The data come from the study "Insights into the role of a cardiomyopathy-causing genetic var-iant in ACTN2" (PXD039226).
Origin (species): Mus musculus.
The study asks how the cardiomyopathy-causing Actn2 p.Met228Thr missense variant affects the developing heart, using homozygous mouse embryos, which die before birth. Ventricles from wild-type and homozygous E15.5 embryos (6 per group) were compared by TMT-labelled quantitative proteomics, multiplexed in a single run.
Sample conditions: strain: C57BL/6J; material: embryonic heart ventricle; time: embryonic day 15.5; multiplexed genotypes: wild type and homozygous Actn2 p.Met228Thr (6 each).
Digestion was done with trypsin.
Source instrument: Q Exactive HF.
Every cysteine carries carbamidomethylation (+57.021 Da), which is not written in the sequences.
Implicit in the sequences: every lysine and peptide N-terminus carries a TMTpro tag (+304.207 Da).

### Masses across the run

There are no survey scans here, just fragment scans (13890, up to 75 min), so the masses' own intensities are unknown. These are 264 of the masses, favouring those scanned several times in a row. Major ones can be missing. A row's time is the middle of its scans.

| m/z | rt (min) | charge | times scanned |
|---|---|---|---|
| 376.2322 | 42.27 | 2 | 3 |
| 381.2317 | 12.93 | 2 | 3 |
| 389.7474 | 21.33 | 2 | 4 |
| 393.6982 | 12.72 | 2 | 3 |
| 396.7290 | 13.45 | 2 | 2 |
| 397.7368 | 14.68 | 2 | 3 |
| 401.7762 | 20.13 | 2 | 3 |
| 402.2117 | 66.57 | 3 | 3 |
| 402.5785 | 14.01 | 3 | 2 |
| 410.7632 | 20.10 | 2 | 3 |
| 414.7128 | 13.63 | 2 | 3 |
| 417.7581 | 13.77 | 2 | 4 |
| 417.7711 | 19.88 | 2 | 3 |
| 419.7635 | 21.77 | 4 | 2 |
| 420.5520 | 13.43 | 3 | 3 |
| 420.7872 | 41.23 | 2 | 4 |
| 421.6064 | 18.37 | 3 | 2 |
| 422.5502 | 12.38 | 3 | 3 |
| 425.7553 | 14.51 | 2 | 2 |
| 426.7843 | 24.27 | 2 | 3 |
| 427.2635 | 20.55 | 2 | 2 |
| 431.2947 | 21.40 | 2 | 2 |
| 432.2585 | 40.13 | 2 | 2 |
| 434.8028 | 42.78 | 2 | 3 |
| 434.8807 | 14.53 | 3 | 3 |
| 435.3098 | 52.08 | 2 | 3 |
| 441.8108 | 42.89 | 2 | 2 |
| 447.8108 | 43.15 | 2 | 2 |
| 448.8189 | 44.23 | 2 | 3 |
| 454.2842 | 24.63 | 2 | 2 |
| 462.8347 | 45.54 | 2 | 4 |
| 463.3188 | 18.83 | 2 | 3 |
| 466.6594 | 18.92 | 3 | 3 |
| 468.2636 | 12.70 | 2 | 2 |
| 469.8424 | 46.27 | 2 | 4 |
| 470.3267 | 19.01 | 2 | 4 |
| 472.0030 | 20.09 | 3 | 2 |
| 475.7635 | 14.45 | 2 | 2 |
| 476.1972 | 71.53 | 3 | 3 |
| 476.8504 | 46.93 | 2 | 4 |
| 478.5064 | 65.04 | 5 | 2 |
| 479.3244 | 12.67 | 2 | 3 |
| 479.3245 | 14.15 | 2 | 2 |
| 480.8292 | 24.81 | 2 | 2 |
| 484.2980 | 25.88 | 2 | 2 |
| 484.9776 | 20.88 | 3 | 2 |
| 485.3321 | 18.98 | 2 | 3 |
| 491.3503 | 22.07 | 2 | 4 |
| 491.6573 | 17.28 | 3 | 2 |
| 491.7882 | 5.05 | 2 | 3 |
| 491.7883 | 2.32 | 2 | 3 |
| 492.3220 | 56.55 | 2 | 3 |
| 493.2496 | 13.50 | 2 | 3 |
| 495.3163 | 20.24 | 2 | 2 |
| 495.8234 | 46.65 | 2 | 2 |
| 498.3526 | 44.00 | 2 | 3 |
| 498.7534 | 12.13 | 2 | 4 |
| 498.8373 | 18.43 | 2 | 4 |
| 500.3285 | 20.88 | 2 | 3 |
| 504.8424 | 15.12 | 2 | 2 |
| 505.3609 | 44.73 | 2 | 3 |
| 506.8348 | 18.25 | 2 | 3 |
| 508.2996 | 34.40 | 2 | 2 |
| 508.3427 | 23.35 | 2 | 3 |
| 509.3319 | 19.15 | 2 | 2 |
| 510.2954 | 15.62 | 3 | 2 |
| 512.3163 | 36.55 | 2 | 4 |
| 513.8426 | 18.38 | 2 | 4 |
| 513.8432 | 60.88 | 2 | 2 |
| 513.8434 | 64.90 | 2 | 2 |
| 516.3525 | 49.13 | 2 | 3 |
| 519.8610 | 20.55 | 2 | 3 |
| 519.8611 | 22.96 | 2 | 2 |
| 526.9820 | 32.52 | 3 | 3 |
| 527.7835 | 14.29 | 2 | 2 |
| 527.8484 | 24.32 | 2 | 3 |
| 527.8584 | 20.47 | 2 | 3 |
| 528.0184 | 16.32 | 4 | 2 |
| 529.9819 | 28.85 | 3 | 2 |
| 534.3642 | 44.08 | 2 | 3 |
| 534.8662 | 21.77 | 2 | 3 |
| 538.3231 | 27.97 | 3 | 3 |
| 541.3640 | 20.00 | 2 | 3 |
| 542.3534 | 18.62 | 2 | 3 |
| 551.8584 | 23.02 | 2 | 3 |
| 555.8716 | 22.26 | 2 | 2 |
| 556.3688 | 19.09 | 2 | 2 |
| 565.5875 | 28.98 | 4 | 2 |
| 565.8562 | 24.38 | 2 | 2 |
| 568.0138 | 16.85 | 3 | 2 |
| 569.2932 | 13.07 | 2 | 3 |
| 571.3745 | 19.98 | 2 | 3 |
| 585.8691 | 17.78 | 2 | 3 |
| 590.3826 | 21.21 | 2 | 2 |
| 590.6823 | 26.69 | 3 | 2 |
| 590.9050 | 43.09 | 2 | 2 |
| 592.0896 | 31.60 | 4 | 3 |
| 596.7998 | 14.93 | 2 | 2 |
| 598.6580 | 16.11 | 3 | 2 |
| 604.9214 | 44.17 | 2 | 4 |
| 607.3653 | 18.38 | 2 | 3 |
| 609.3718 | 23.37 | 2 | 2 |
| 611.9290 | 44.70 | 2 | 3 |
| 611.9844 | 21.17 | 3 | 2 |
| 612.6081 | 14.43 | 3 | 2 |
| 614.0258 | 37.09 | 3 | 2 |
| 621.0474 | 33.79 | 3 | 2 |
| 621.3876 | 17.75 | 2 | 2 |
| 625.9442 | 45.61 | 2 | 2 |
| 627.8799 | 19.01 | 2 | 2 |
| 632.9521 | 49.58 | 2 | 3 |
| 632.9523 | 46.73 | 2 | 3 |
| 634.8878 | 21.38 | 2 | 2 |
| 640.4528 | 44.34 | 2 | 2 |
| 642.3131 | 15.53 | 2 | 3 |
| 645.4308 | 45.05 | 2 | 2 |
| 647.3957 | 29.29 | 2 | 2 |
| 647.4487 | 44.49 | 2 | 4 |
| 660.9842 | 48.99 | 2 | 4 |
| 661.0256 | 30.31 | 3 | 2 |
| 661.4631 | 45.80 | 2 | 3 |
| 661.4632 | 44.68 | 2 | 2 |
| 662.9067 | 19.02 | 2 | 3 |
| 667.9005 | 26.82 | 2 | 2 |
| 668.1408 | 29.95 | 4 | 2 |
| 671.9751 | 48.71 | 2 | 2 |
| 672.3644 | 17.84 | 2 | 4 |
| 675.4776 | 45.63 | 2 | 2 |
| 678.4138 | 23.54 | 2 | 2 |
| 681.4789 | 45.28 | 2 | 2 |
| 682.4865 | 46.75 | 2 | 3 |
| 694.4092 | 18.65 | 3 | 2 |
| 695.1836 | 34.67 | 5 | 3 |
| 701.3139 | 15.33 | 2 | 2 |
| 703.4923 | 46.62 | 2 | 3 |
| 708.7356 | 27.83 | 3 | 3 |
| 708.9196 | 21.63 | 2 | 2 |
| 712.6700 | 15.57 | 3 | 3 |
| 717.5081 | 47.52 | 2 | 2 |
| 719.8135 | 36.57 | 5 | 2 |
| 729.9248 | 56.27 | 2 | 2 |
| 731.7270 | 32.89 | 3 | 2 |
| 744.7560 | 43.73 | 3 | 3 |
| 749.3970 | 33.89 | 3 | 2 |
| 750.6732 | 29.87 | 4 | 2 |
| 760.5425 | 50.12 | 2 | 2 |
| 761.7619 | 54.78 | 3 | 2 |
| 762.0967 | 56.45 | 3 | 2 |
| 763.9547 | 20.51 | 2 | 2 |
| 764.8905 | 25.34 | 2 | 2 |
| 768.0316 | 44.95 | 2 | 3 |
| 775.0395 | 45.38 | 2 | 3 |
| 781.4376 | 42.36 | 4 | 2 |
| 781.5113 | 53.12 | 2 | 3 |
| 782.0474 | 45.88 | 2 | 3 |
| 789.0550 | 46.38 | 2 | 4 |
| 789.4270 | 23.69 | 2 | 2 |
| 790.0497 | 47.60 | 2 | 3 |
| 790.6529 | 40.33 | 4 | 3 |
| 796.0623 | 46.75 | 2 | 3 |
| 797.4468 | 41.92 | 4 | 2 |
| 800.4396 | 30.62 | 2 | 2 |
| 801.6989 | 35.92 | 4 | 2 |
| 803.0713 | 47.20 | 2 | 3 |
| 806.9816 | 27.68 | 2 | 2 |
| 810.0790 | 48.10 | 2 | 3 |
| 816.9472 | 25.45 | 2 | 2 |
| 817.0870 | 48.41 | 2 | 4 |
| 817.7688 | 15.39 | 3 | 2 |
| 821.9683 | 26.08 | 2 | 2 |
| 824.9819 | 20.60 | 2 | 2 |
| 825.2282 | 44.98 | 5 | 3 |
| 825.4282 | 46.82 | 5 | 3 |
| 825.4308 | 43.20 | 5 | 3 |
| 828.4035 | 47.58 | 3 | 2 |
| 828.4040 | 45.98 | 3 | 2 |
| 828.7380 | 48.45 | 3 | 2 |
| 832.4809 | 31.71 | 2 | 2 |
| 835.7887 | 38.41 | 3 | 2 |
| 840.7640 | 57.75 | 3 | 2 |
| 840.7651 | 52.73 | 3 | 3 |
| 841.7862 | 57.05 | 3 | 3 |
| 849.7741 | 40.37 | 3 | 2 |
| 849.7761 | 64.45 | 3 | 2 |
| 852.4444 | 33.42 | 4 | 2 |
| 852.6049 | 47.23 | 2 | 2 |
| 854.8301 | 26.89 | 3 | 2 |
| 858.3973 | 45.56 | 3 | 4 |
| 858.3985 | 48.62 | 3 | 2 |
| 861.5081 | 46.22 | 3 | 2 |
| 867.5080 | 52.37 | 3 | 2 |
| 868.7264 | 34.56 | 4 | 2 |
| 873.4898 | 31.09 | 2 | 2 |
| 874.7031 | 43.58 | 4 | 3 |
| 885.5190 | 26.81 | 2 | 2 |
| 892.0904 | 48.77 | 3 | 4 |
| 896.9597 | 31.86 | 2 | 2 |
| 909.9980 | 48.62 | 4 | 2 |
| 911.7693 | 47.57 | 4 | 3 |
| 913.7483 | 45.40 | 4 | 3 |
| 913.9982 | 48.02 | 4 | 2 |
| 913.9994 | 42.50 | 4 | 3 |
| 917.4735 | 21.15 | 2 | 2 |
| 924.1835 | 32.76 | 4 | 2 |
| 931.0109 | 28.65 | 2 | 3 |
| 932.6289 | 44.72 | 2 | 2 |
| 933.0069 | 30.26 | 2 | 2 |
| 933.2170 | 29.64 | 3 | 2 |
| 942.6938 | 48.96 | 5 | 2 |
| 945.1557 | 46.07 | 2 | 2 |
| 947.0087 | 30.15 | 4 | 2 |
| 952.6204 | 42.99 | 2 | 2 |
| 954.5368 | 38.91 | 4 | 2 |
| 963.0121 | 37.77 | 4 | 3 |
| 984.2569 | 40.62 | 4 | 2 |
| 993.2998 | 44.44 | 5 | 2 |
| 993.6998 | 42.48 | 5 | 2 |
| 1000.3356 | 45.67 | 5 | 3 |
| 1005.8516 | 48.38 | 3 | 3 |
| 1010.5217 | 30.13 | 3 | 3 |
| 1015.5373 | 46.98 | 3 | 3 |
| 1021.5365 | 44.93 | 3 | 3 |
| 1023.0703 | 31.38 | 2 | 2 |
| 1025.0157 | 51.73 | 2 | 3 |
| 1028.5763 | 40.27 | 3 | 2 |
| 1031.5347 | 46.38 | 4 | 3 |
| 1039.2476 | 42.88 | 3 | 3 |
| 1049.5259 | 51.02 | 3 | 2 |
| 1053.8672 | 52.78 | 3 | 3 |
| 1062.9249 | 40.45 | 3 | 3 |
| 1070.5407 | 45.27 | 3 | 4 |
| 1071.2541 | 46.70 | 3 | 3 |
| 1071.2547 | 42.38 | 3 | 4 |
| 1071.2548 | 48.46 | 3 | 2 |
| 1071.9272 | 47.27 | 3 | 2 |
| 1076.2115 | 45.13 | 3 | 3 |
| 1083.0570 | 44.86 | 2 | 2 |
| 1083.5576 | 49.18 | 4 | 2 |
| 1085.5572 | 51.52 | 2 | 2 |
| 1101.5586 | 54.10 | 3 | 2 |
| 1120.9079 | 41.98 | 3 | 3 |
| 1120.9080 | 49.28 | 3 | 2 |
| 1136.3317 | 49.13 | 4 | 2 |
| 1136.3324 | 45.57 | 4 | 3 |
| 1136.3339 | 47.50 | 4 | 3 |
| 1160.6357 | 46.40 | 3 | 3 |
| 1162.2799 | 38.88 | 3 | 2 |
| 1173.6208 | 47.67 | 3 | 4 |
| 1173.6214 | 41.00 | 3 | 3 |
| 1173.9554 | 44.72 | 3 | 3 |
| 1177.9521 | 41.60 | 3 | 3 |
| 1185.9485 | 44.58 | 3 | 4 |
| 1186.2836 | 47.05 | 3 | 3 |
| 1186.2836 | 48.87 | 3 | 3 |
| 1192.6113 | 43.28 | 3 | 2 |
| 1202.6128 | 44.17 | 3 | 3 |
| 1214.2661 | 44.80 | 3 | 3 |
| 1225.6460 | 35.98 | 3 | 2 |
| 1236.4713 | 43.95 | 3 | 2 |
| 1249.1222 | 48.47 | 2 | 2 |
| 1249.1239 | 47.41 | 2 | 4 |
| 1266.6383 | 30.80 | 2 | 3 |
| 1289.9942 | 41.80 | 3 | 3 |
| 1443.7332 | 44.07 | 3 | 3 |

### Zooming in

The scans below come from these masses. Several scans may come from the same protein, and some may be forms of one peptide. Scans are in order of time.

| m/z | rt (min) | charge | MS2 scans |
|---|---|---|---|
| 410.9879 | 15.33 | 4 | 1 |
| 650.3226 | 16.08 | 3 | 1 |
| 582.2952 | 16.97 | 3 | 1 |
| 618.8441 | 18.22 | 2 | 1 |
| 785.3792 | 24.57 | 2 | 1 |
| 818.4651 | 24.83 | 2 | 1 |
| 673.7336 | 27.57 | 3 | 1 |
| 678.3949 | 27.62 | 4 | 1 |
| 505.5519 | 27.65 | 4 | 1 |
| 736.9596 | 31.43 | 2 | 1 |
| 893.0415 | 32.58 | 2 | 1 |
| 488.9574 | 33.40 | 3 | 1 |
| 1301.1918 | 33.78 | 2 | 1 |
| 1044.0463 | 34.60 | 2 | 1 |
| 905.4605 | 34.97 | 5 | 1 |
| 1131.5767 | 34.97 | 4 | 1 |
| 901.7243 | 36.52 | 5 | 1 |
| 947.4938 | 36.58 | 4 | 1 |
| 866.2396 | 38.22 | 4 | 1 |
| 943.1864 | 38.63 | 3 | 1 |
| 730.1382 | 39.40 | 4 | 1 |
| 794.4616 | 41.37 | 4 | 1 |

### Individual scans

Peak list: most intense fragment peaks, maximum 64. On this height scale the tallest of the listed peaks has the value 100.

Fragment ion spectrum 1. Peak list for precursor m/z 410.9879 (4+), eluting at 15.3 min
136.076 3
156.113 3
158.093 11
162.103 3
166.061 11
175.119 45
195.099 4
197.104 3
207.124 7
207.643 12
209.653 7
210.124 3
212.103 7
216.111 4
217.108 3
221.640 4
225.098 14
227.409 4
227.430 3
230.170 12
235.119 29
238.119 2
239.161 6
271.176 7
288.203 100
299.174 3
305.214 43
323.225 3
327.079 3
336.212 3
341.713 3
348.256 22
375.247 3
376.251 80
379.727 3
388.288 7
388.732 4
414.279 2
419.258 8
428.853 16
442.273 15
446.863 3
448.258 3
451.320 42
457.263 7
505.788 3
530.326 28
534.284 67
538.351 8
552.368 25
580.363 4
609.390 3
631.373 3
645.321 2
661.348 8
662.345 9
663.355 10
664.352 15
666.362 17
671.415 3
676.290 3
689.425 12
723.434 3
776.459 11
Sequence: APGTPHSHTK (confident)
Source protein: Large ribosomal subunit protein eL18 (Rpl18, P35980)
Fragment assignments:
305.214: intact tag
336.212: y3-18(2+)
348.256: a1
376.251: b1
379.727: y4-18(2+)
388.732: y4(2+)
448.258: y5-18(2+)
451.320: y1
457.263: y5(2+)
505.788: y6(2+)
530.326: b3
552.368: y2
631.373: b4
671.415: y3-18
689.425: y3
776.459: y4

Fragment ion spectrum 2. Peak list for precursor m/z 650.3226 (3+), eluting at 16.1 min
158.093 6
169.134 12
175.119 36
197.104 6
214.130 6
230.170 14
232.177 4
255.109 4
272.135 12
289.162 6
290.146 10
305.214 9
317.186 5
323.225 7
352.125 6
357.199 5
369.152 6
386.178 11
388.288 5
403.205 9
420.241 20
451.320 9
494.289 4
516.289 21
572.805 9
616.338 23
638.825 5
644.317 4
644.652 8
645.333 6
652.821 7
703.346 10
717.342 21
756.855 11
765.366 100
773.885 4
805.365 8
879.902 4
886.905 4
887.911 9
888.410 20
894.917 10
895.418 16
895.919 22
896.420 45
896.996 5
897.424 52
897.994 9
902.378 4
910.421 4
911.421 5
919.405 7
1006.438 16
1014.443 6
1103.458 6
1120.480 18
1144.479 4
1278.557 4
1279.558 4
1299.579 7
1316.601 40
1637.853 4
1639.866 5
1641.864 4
Sequence: DGRPVNSNCEINNR (confident)
Source protein: Pericentriolar material 1 protein (Pcm1, Q9R0L6)
Fragment assignments:
158.093: y1-17
175.119: y1
214.130: internal GR
272.135: y2-17
289.162: y2
305.214: intact tag
317.186: b3(2+)
357.199: b4-17(2+)
386.178: y3-17
403.205: y3
420.241: b1
516.289: y4
572.805: b8(2+)
616.338: b3-17
644.317: p-18(3+)
644.652: p-17(3+)
645.333: y5
652.821: b9(2+)
717.342: b10(2+)
756.855: y13-17(2+)
765.366: y13(2+)
773.885: b11(2+)
805.365: y6
902.378: y7-17
919.405: y7
1006.438: y8
1103.458: y9-17
1120.480: y9
1299.579: y11-17
1316.601: y11

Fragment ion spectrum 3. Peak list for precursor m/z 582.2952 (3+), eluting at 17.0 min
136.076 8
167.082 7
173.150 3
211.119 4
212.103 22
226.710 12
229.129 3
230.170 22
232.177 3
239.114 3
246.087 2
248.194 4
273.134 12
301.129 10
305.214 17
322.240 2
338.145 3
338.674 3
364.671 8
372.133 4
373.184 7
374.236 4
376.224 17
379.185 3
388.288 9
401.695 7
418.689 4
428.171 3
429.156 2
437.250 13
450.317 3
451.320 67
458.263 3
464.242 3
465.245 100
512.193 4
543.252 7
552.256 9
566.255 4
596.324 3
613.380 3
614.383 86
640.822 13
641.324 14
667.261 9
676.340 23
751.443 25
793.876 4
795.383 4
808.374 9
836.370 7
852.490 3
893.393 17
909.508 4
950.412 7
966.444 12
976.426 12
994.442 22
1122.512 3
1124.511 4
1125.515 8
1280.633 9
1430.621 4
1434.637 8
Sequence: CPNCGTHYK (confident)
Source protein: Cytochrome c oxidase subunit 5B, mitochondrial (Cox5b, P19536)
Fragment assignments:
136.076: imm(Y)
211.119: internal TH-28
212.103: internal PN
239.114: internal TH
273.134: internal HY-28
301.129: internal HY
305.214: intact tag
372.133: internal PNC
376.224: y3(2+)
429.156: internal PNCG
437.250: a1
451.320: y1
465.245: b1
566.255: b7(2+)
614.383: y2
640.822: y8(2+)
641.324: y8(2+)+i
667.261: internal PNCGTH
676.340: b3
751.443: y3
808.374: a4
836.370: b4
852.490: y4
893.393: b5
909.508: y5
966.444: a6
976.426: b6-18
994.442: b6
1280.633: y8

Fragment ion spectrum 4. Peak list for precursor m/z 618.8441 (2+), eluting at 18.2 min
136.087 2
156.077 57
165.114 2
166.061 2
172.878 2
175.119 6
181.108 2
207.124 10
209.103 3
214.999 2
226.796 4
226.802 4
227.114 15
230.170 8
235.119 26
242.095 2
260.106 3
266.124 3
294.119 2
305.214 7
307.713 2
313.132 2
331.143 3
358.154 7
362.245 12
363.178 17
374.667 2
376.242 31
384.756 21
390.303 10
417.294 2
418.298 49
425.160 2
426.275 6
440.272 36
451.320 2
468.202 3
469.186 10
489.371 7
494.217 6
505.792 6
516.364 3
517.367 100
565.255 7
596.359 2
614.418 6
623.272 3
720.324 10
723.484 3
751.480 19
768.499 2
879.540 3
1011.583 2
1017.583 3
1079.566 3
Sequence: LVPHQMAH (confident)
Source protein: Cytochrome c oxidase subunit 5B, mitochondrial (Cox5b, P19536)
Fragment assignments:
156.077: y1
207.124: internal PH-28
209.103: y2-18
227.114: y2
235.119: internal PH
260.106: internal QM
266.124: internal HQ
305.214: intact tag
331.143: internal QMA
358.154: y3
363.178: internal PHQ
376.242: b4(2+)
390.303: a1
418.298: b1
440.272: b5(2+)
468.202: y4-18
469.186: y4-17
489.371: a2
494.217: internal PHQM
505.792: b6(2+)
517.367: b2
565.255: internal PHQMA
614.418: b3
623.272: y5
720.324: y6
723.484: a4
751.480: b4
879.540: b5

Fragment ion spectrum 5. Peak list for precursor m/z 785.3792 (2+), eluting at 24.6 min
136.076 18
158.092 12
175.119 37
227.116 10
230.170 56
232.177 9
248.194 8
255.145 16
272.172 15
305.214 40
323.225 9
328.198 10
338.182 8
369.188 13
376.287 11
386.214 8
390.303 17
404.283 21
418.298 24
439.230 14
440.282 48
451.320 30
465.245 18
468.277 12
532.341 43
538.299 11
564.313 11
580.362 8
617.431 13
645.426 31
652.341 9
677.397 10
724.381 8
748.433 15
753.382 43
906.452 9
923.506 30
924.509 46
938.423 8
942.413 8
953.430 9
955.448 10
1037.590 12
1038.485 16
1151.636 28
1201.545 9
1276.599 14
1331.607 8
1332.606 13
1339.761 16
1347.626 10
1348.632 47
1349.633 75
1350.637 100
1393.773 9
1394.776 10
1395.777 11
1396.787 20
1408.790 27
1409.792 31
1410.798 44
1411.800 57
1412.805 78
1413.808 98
Sequence: YM[+15.9949]ACCLLYR (fairly confident)
Source protein: Tubulin alpha-1A chain (Tuba1a, P68369) (or a close relative)
Fragment assignments:
136.076: imm(Y)
158.092: y1-17
175.119: y1
305.214: intact tag
338.182: y2
440.282: a1
468.277: b1
724.381: y5
753.382: p-64(2+)
938.423: y7-17
942.413: b5-64
955.448: y7
1038.485: y8-64

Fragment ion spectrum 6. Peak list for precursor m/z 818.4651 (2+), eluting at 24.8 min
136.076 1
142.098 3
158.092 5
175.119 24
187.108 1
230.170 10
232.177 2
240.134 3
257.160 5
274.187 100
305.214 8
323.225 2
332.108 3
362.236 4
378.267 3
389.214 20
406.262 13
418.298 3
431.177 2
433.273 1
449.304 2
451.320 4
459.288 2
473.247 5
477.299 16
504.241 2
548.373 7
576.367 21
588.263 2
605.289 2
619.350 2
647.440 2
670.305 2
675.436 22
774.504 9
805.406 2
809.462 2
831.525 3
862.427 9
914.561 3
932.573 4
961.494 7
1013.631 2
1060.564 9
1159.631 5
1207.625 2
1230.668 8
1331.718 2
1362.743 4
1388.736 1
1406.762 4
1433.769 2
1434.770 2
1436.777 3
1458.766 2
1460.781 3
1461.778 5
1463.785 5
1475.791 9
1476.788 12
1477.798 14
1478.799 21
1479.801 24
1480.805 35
Sequence: TAVVVGTVTDDVR (confident)
Source protein: Large ribosomal subunit protein eL18 (Rpl18, P35980)
Fragment assignments:
158.092: y1-17
175.119: y1
257.160: y2-17
274.187: y2
305.214: intact tag
332.108: internal TDD
378.267: a1
389.214: y3
406.262: b1
431.177: internal VTDD
449.304: a2
459.288: b2-18
477.299: b2
504.241: y4
548.373: a3
576.367: b3
588.263: y5-17
605.289: y5
647.440: a4
675.436: b4
774.504: b5
805.406: y7
809.462: p-18(2+)
831.525: b6
862.427: y8
914.561: b7-18
932.573: b7
961.494: y9
1013.631: b8-18
1060.564: y10
1159.631: y11
1230.668: y12
1362.743: b11

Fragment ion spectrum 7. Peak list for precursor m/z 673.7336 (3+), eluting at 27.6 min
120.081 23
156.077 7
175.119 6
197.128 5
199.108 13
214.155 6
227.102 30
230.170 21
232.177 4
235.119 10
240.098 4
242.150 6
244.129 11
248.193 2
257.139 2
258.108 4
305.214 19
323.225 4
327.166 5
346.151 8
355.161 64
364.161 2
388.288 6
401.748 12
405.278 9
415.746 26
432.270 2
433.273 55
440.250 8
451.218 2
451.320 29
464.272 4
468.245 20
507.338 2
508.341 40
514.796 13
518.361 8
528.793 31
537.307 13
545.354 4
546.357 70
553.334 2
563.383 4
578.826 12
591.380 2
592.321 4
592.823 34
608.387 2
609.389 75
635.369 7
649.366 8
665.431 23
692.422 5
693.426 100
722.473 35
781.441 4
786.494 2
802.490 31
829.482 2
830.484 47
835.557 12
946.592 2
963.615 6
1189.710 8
Sequence: QLFHPEQLITGK (confident)
Source protein: Tubulin alpha-1A chain (Tuba1a, P68369) (or a close relative)
Fragment assignments:
120.081: imm(F)
199.108: internal PE-28
214.155: internal QL-28
227.102: internal PE
235.119: internal HP
240.098: internal EQ-18
242.150: internal QL
258.108: internal EQ
305.214: intact tag
346.151: internal HPE-18
355.161: internal PEQ
364.161: internal HPE
405.278: a1
415.746: b4(2+)
433.273: b1
451.320: y1
464.272: b5(2+)
468.245: internal PEQL
508.341: y2
518.361: a2
528.793: b6(2+)
546.357: b2
591.380: y3-18
592.823: b7(2+)
609.389: y3
649.366: b8(2+)
665.431: a3
693.426: b3
722.473: y4
802.490: a4
830.484: b4
835.557: y5
946.592: y6-17
963.615: y6
1189.710: y8

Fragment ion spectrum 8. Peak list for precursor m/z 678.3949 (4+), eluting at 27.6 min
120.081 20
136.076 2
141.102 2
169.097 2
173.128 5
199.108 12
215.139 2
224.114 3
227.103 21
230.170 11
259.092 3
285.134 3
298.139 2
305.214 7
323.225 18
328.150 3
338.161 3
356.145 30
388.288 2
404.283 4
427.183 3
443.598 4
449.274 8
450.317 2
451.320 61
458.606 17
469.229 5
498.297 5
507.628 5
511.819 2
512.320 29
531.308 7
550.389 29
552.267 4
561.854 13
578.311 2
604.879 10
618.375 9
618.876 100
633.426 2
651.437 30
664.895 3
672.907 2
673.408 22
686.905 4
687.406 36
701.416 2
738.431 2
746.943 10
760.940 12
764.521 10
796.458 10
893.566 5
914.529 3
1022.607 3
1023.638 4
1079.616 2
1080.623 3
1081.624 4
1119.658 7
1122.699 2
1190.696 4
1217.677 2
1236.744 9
Sequence: no reliable match

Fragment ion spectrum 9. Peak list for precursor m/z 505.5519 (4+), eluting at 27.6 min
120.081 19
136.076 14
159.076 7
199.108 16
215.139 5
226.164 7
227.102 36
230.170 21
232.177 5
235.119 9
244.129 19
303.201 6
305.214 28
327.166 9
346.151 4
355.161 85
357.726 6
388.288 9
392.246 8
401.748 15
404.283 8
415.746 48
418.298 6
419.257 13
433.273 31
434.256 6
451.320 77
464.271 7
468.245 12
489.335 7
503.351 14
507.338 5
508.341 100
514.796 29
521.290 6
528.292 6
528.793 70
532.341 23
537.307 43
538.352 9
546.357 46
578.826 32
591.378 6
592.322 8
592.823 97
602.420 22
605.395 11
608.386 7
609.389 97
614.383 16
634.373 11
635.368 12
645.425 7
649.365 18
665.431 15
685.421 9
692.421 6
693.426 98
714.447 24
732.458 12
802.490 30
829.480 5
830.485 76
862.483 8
The same neutral mass as scan 7, in a different charge state and at about the same time. Recurring here: that scan's b4(2+), b5(2+), b6(2+), b7(2+), b8(2+), y1, y2 and y3.
Sequence: QLFHPEQLITGK (confident)
Source protein: Tubulin alpha-1A chain (Tuba1a, P68369) (or a close relative)
Fragment assignments:
120.081: imm(F)
159.076: internal TG
199.108: internal PE-28
215.139: internal IT
226.164: y1(2+)
227.102: internal PE
235.119: internal HP
305.214: intact tag
355.161: internal PEQ
415.746: b4(2+)
433.273: b1
451.320: y1
464.271: b5(2+)
468.245: internal PEQL
508.341: y2
528.793: b6(2+)
546.357: b2
591.378: y3-18
592.823: b7(2+)
609.389: y3
649.365: b8(2+)
665.431: a3
693.426: b3
802.490: a4
830.485: b4

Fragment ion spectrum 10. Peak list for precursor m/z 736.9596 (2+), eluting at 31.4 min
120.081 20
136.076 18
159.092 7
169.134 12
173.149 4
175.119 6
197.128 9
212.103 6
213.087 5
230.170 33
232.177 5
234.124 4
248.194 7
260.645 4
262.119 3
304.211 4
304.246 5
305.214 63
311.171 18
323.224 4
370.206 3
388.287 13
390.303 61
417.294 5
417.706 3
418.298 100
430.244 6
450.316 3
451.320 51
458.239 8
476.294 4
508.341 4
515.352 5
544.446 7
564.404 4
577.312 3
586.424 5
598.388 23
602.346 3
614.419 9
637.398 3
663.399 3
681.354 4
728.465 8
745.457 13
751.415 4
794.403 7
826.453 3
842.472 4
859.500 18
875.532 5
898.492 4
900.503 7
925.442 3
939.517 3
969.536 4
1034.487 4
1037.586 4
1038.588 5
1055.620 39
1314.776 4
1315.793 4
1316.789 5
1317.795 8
Sequence: LPVNFFK (confident)
Source protein: C->U-editing enzyme APOBEC-2 (Apobec2, Q9WV35)
Fragment assignments:
120.081: imm(F)
169.134: internal PV-28
197.128: internal PV
234.124: internal NF-28
262.119: internal NF
305.214: intact tag
311.171: internal PVN
390.303: a1
418.298: b1
451.320: y1
458.239: internal PVNF
515.352: b2
586.424: a3
598.388: y2
614.419: b3
728.465: b4
745.457: y3
842.472: y4-17
859.500: y4
875.532: b5
1038.588: y6-17
1055.620: y6

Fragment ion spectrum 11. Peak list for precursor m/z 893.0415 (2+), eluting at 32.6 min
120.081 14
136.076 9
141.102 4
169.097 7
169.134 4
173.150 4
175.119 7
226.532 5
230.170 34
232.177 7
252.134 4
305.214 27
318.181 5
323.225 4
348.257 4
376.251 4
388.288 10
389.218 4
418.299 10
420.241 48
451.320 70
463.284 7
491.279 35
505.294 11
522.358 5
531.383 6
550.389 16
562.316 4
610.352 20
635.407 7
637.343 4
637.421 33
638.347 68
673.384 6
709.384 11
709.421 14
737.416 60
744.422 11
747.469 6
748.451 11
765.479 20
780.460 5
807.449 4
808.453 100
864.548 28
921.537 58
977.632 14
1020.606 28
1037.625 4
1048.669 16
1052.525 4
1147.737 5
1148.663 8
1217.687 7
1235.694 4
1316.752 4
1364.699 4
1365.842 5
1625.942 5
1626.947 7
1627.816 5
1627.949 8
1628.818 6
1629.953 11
Sequence: DAFVAIVQSVK (confident)
Source protein: Annexin A6 (Anxa6, P14824)
Fragment assignments:
120.081: imm(F)
305.214: intact tag
318.181: internal AFV
389.218: internal AFVA
420.241: b1
451.320: y1
463.284: a2
491.279: b2
550.389: y2
610.352: a3
637.421: y3
638.347: b3
709.421: a4
737.416: b4
747.469: y4-18
748.451: y4-17
765.479: y4
780.460: a5
808.453: b5
864.548: y5
921.537: b6
977.632: y6
1020.606: b7
1048.669: y7
1147.737: y8
1148.663: b8
1217.687: b9-18
1235.694: b9
1316.752: b10-18
1365.842: y10

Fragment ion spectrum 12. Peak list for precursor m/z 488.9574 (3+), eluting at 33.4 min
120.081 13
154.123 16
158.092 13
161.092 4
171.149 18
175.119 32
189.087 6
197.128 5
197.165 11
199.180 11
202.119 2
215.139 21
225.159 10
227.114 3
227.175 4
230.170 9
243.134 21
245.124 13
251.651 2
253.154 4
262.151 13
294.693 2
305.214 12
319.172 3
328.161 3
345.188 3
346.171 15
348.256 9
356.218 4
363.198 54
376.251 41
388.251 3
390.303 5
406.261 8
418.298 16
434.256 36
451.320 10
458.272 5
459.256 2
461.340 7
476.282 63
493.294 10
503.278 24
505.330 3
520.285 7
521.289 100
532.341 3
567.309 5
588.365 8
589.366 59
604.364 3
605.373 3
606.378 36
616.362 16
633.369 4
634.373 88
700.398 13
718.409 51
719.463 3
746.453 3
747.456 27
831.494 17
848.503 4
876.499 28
Sequence: ESILELITSR (confident)
Source protein: Annexin A6 (Anxa6, P14824)
Fragment assignments:
158.092: y1-17
161.092: internal TS-28
175.119: y1
189.087: internal TS
197.128: internal IT-18
199.180: internal IL-28
215.139: internal IT
227.175: internal IL
243.134: internal LE
245.124: y2-17
262.151: y2
305.214: intact tag
345.188: y3-18
346.171: y3-17
356.218: internal ILE
363.198: y3
406.261: a1
434.256: b1
458.272: y4-18
459.256: y4-17
476.282: y4
493.294: a2
503.278: b2-18
521.289: b2
589.366: y5
606.378: a3
616.362: b3-18
634.373: b3
700.398: y6-18
718.409: y6
719.463: a4
747.456: b4
831.494: y7
848.503: a5
876.499: b5

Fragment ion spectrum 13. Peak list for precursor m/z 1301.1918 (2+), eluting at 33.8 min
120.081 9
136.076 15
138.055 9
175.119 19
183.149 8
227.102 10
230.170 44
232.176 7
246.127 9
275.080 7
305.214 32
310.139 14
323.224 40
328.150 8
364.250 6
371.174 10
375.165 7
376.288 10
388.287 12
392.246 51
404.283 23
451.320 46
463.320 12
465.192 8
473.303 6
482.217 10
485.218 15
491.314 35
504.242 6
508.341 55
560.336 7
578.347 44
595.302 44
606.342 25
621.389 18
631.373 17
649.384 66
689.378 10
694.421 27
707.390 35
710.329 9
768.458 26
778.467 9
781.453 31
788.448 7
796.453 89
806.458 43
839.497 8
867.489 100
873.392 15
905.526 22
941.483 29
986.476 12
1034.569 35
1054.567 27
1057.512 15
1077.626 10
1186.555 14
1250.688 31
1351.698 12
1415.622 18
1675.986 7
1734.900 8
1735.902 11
Sequence: SVSAFAPICNPVLCSWGK (confident)
Source protein: S-formylglutathione hydrolase (Esd, Q9R0P3)
Fragment assignments:
120.081: imm(F)
275.080: internal CN
305.214: intact tag
364.250: a1
371.174: internal PIC
392.246: b1
451.320: y1
463.320: a2
473.303: b2-18
485.218: internal PICN
491.314: b2
508.341: y2
560.336: b3-18
578.347: b3
621.389: a4
631.373: b4-18
649.384: b4
694.421: y3
768.458: a5
781.453: y4
796.453: b5
839.497: a6
867.489: b6
941.483: y5
1054.567: y6
1077.626: b8
1250.688: y8
1351.698: b10
1734.900: y12
1735.902: y12+i

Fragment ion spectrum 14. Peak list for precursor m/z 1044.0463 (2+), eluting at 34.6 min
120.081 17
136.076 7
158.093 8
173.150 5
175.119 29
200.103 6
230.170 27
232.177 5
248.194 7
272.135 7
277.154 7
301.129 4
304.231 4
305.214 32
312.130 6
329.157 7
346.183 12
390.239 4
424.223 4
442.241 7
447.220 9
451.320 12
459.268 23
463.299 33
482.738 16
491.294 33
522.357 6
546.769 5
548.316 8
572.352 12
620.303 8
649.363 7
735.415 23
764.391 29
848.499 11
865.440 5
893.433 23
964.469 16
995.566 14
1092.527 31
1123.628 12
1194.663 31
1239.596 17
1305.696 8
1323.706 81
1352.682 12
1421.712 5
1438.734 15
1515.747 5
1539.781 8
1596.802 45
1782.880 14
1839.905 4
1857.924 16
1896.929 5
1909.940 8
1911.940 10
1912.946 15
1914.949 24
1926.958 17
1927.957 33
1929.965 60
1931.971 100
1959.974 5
Sequence: WGTDEAQFIYILGNR (confident)
Source protein: Annexin A6 (Anxa6, P14824)
Fragment assignments:
120.081: imm(F)
136.076: imm(Y)
158.093: y1-17
175.119: y1
200.103: internal AQ
272.135: y2-17
277.154: internal IY
305.214: intact tag
329.157: y3-17
346.183: y3
390.239: internal IYI
424.223: internal FIY
442.241: y4-17
459.268: y4
463.299: a1
491.294: b1
548.316: b2
572.352: y5
649.363: b3
735.415: y6
764.391: b4
848.499: y7
865.440: a5
893.433: b5
964.469: b6
995.566: y8
1092.527: b7
1123.628: y9
1194.663: y10
1239.596: b8
1305.696: y11-18
1323.706: y11
1352.682: b9
1421.712: y12-17
1438.734: y12
1515.747: b10
1539.781: y13
1596.802: y14

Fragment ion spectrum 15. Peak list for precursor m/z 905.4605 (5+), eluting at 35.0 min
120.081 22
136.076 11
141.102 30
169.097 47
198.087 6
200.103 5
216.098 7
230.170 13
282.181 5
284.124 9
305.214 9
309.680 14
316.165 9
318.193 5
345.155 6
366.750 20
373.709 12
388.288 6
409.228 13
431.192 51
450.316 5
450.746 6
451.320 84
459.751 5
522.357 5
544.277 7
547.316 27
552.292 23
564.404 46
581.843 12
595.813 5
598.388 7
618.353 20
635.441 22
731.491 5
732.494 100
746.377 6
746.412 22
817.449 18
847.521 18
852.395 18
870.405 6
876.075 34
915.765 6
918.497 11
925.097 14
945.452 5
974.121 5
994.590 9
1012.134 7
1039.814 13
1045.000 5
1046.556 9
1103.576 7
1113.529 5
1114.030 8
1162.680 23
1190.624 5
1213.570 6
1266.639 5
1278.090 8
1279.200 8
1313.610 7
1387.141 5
Sequence: GGQAQATQGYLEDEHAGAHAEEAFFNTILPAFDPALK (confident)
Source protein: C->U-editing enzyme APOBEC-2 (Apobec2, Q9WV35)
Fragment assignments:
120.081: imm(F)
136.076: imm(Y)
141.102: internal PA-28
169.097: internal PA
198.087: internal NT-18
200.103: internal QA
216.098: internal NT
282.181: internal LPA
284.124: internal DPA
305.214: intact tag
316.165: internal PAF
366.750: y4(2+)
431.192: internal PAFD
451.320: y1
547.316: b3
564.404: y2
581.843: y8(2+)
618.353: b4
635.441: y3
732.494: y4
746.412: b5
817.449: b6
847.521: y5
852.395: b22(3+)
876.075: b23(3+)
918.497: b7
925.097: b24(3+)
945.452: b15(2+)
974.121: b25(3+)
994.590: y6
1012.134: b26(3+)
1045.000: b18(2+)
1046.556: b8
1103.576: b9
1113.529: b19(2+)
1114.030: b19(2+)+i
1162.680: y8
1213.570: b21(2+)
1266.639: b10
1278.090: b22(2+)
1313.610: b23(2+)
1387.141: b24(2+)

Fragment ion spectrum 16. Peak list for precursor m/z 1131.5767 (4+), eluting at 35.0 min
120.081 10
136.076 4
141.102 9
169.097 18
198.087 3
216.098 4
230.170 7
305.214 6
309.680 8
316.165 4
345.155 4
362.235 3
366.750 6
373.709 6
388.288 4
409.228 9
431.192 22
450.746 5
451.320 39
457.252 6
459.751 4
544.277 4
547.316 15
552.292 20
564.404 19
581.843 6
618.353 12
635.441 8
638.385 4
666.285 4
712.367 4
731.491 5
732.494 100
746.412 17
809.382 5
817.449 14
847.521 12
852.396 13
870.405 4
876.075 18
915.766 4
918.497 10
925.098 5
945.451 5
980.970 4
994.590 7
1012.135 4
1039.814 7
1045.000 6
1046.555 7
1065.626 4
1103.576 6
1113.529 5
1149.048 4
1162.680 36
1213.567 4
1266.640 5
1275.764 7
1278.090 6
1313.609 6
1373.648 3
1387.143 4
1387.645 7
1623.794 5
The same neutral mass as scan 15, in a different charge state and at about the same time. Shared peaks include scan 15's y2, y3, y4, y4(2+), y5, y6, y8 and y8(2+).
Sequence: GGQAQATQGYLEDEHAGAHAEEAFFNTILPAFDPALK (confident)
Source protein: C->U-editing enzyme APOBEC-2 (Apobec2, Q9WV35)
Fragment assignments:
120.081: imm(F)
136.076: imm(Y)
141.102: internal PA-28
169.097: internal PA
198.087: internal NT-18
216.098: internal NT
305.214: intact tag
316.165: internal PAF
362.235: b1
366.750: y4(2+)
431.192: internal PAFD
451.320: y1
547.316: b3
564.404: y2
581.843: y8(2+)
618.353: b4
635.441: y3
638.385: y9(2+)
732.494: y4
746.412: b5
809.382: b21(3+)
817.449: b6
847.521: y5
852.396: b22(3+)
876.075: b23(3+)
918.497: b7
925.098: b24(3+)
945.451: b15(2+)
980.970: b16(2+)
994.590: y6
1012.135: b26(3+)
1045.000: b18(2+)
1046.555: b8
1065.626: y7
1103.576: b9
1113.529: b19(2+)
1149.048: b20(2+)
1162.680: y8
1213.567: b21(2+)
1266.640: b10
1275.764: y9
1278.090: b22(2+)
1313.609: b23(2+)
1387.143: b24(2+)
1387.645: b24(2+)+i
1623.794: b13

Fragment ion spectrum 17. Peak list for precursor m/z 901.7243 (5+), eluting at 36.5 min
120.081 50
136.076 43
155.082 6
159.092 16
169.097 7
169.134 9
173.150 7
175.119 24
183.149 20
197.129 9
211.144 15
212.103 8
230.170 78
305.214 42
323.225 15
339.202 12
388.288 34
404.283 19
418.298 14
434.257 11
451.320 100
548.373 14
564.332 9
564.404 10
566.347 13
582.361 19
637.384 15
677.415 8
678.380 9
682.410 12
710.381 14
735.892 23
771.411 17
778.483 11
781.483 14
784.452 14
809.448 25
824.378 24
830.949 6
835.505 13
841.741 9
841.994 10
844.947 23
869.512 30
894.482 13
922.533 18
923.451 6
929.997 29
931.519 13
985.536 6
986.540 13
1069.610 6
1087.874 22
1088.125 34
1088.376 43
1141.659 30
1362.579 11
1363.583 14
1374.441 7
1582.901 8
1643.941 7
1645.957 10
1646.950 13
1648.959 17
Sequence: EMSGDVKDAFVAIVQSVKNKPLFFADK (confident)
Source protein: Annexin A6 (Anxa6, P14824)
Fragment assignments:
120.081: imm(F)
305.214: intact tag
434.257: b1
451.320: y1
566.347: y2
637.384: y3
678.380: b7(2+)
735.892: b8(2+)
771.411: b9(2+)
778.483: y8-18(2+)
784.452: y4
824.378: b5
835.505: y9-18(2+)
844.947: b10(2+)
894.482: b11(2+)
923.451: b6
929.997: b12(2+)
931.519: y5
986.540: b13(2+)
1141.659: y7

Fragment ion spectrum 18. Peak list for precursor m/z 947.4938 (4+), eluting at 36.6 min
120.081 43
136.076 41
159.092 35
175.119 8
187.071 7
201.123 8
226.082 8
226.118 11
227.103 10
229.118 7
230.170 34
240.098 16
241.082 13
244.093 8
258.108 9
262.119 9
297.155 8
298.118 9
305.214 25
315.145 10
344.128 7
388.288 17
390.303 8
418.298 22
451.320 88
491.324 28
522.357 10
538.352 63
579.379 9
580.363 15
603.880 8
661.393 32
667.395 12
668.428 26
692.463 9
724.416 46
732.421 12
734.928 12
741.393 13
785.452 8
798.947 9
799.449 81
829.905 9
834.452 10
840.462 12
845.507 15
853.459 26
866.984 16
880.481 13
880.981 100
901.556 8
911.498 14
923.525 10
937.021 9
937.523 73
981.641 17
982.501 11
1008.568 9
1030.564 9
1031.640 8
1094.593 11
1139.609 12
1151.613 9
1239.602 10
Sequence: IMKPQDFEYIWQNFVEQEEGESK (confident)
Source protein: C->U-editing enzyme APOBEC-2 (Apobec2, Q9WV35)
Fragment assignments:
120.081: imm(F)
136.076: imm(Y)
159.092: imm(W)
187.071: internal EG
201.123: internal VE-28
226.118: internal PQ
229.118: internal VE
240.098: internal EQ-18
244.093: internal QD
258.108: internal EQ
262.119: internal NF
305.214: intact tag
315.145: internal WQ
390.303: a1
418.298: b1
451.320: y1
491.324: b3(2+)
538.352: y2
603.880: b5(2+)
661.393: b6(2+)
667.395: y3
724.416: y4
734.928: b7(2+)
799.449: b8(2+)
853.459: y5
880.981: b9(2+)
937.523: b10(2+)
981.641: b3
982.501: y6
1030.564: b11(2+)
1094.593: b12(2+)
1151.613: b13(2+)
1239.602: y8

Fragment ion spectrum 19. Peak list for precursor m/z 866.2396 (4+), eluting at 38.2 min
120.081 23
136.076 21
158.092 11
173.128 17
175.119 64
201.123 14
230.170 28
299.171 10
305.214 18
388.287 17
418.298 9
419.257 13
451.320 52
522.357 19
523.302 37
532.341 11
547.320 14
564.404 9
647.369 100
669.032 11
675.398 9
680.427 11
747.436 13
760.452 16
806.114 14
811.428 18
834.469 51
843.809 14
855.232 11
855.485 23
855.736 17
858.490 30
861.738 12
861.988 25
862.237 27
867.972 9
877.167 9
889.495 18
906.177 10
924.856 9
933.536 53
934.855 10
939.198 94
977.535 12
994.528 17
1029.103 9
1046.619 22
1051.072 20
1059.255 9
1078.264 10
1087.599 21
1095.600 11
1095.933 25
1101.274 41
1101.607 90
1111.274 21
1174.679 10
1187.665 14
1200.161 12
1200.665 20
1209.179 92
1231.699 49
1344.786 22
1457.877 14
Sequence: NLDIERPTYTNLNRLIGQIVSSITASLR (confident)
Source protein: Tubulin alpha-1A chain (Tuba1a, P68369) (or a close relative)
Fragment assignments:
136.076: imm(Y)
158.092: y1-17
173.128: internal SI-28
175.119: y1
201.123: internal SI
299.171: internal IGQ
305.214: intact tag
419.257: b1
523.302: b6(2+)
532.341: b2
547.320: y5
647.369: b3
669.032: b14(3+)
747.436: y7
760.452: b4
806.114: b18(3+)
811.428: b11(2+)
834.469: y8
843.809: b19(3+)
858.490: y23(3+)
861.738: p-18(4+)
861.988: p-17(4+)
862.237: p-17(4+)+i
867.972: b12(2+)
889.495: b5
933.536: y9
934.855: b22(3+)
939.198: y25(3+)
977.535: y26(3+)
994.528: b14-17(2+)
1046.619: y10
1051.072: b15-17(2+)
1101.607: y20-17(2+)
1174.679: y11
1200.161: b18-17(2+)
1200.665: y22-17(2+)
1209.179: y22(2+)
1231.699: y12
1344.786: y13
1457.877: y14

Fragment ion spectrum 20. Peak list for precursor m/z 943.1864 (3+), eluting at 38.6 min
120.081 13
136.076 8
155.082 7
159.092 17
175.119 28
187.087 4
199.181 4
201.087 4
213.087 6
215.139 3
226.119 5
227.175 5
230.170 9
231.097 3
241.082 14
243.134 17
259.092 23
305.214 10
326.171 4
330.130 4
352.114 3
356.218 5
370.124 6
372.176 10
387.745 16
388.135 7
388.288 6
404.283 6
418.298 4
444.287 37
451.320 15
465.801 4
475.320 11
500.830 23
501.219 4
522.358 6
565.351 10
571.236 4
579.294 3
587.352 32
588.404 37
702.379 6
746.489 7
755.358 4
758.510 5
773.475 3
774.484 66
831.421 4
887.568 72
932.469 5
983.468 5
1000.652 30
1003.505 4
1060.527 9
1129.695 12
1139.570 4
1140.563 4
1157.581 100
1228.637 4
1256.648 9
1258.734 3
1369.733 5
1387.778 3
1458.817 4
Sequence: GLLWLLEEEALVPGATEDALLDR (confident)
Source protein: Unconventional myosin-XVIIIa (Myo18a, Q9JMH9)
Fragment assignments:
155.082: internal PG
159.092: imm(W)
175.119: y1
199.181: internal LL-28
201.087: internal EA
213.087: internal TE-18
215.139: internal LE-28
226.119: internal PGA
227.175: internal LL
231.097: internal TE
241.082: internal EE-18
243.134: internal LE
259.092: internal EE
305.214: intact tag
330.130: internal EEA
356.218: internal LLE
370.124: internal EEE-18
372.176: internal LEE
388.135: internal EEE
475.320: b2
501.219: internal LEEE
571.236: internal PGATED
579.294: y11(2+)
587.352: y5
588.404: b3
702.379: y6
746.489: a4
774.484: b4
831.421: y7
887.568: b5
932.469: y8
1000.652: b6
1003.505: y9
1060.527: y10
1129.695: b7
1139.570: y11-18
1140.563: y11-17
1157.581: y11
1256.648: y12
1258.734: b8
1369.733: y13
1387.778: b9
1458.817: b10

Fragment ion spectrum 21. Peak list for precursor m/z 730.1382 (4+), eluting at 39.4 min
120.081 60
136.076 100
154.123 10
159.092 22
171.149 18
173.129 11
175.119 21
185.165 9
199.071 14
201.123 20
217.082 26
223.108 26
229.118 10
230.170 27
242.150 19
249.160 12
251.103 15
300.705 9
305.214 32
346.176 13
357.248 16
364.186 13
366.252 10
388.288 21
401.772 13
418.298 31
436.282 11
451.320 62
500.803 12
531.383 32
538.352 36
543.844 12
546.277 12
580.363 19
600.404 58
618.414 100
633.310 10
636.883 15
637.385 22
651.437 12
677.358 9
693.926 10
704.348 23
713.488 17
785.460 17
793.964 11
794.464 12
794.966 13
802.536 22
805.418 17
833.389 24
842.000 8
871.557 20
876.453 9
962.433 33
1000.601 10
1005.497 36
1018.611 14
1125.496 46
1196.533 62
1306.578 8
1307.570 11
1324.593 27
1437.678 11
Sequence: LLSIASEVLSYLQAYEEASHYAR (confident)
Source protein: Histone-lysine N-methyltransferase Smyd1 (Smyd1, P97443)
Fragment assignments:
136.076: imm(Y)
173.129: internal LS-28
175.119: y1
199.071: internal SE-18
201.123: internal LS
217.082: internal SE
223.108: internal SY-28
229.118: internal EV
242.150: internal LQ
251.103: internal SY
305.214: intact tag
346.176: internal LSY-18
364.186: internal LSY
418.298: b1
531.383: b2
546.277: y4
600.404: b3-18
618.414: b3
633.310: y5
704.348: y6
713.488: b4-18
802.536: b5
833.389: y7
871.557: b6-18
962.433: y8
1000.601: b7-18
1018.611: b7
1125.496: y9
1196.533: y10
1306.578: y11-18
1307.570: y11-17
1324.593: y11
1437.678: y12

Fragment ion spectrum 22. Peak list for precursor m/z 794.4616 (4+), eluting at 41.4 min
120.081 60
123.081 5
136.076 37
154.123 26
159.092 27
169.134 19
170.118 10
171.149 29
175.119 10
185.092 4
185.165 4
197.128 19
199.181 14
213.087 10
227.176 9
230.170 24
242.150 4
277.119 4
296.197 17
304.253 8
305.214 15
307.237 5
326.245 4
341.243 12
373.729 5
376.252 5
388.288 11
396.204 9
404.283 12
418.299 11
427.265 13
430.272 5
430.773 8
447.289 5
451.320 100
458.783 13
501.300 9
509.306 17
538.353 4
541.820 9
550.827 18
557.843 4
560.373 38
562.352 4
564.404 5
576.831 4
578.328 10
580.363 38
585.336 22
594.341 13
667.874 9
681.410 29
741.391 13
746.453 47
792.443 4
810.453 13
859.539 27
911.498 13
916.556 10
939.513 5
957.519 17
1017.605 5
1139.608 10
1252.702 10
Sequence: AALWIGTTSFMILVLPVVFETEK with an M+1 precursor (confident)
Source protein: Mitochondrial import receptor subunit TOM22 homolog (Tomm22, Q9CPQ3)
Fragment assignments:
120.081: imm(F)
159.092: imm(W)
169.134: internal PV-28
197.128: internal PV
199.181: internal IL-28
227.176: internal IL
277.119: internal FE
296.197: internal PVV
305.214: intact tag
326.245: internal ILV
376.252: b1
447.289: b2
451.320: y1
560.373: b3
562.352: y2-18
578.328: y7(2+)
580.363: y2
681.410: y3
746.453: b4
792.443: y4-18
810.453: y4
859.539: b5
916.556: b6
939.513: y5-18
957.519: y5
1017.605: b7
1252.702: y8

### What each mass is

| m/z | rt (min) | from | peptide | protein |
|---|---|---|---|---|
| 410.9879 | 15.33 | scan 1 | APGTPHSHTK | Rpl18 |
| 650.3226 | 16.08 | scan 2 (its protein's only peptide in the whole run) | DGRPVNSNCEINNR | Pcm1 (rests on one peptide) |
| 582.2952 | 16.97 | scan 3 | CPNCGTHYK | Cox5b |
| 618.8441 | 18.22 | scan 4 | LVPHQMAH | Cox5b |
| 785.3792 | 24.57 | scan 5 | YM[+15.9949]ACCLLYR | Tuba1a (or a close relative) |
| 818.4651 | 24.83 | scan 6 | TAVVVGTVTDDVR | Rpl18 |
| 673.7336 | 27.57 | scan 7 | QLFHPEQLITGK | Tuba1a (or a close relative) |
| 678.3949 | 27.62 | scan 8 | unknown | - |
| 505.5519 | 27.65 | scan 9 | QLFHPEQLITGK | Tuba1a (or a close relative) |
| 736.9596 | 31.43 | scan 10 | LPVNFFK | Apobec2 |
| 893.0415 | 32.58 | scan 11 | DAFVAIVQSVK | Anxa6 |
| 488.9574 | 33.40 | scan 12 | ESILELITSR | Anxa6 |
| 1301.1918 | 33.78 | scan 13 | SVSAFAPICNPVLCSWGK | Esd |
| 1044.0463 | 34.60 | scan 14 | WGTDEAQFIYILGNR | Anxa6 |
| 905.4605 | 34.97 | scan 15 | GGQAQATQGYLEDEHAGAHAEEAFFNTILPAFDPALK | Apobec2 |
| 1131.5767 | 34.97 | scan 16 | GGQAQATQGYLEDEHAGAHAEEAFFNTILPAFDPALK | Apobec2 |
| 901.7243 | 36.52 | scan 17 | EMSGDVKDAFVAIVQSVKNKPLFFADK | Anxa6 |
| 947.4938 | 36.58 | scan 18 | IMKPQDFEYIWQNFVEQEEGESK | Apobec2 |
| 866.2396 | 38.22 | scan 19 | NLDIERPTYTNLNRLIGQIVSSITASLR | Tuba1a (or a close relative) |
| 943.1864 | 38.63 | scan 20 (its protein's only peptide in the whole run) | GLLWLLEEEALVPGATEDALLDR | Myo18a (rests on one peptide) |
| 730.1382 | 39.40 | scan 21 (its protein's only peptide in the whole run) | LLSIASEVLSYLQAYEEASHYAR | Smyd1 (rests on one peptide) |
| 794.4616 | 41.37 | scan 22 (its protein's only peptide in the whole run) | AALWIGTTSFMILVLPVVFETEK with an M+1 precursor | Tomm22 (rests on one peptide) |

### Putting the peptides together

- Scans 1 and 6: 2 peptides of Large ribosomal subunit protein eL18 (Rpl18, P35980). These scans cover residues 79-91 and 155-164 of its 188 residues.
- Scans 3 and 4: 2 peptides of Cytochrome c oxidase subunit 5B, mitochondrial (Cox5b, P19536). These scans cover residues 112-128 of its 128 residues.
- Scans 5, 7, 9 and 19: 3 peptides of Tubulin alpha-1A chain (Tuba1a, P68369). These scans cover residues 85-96, 216-243 and 312-320 of its 451 residues. Each could also come from a close relative.
- Scans 10, 15, 16 and 18: 3 peptides of C->U-editing enzyme APOBEC-2 (Apobec2, Q9WV35). These scans cover residues 47-53, 80-116 and 178-200 of its 224 residues.
- Scans 11, 12, 14 and 17: 4 peptides of Annexin A6 (Anxa6, P14824). These scans cover residues 41-50, 192-206 and 581-607 of its 673 residues.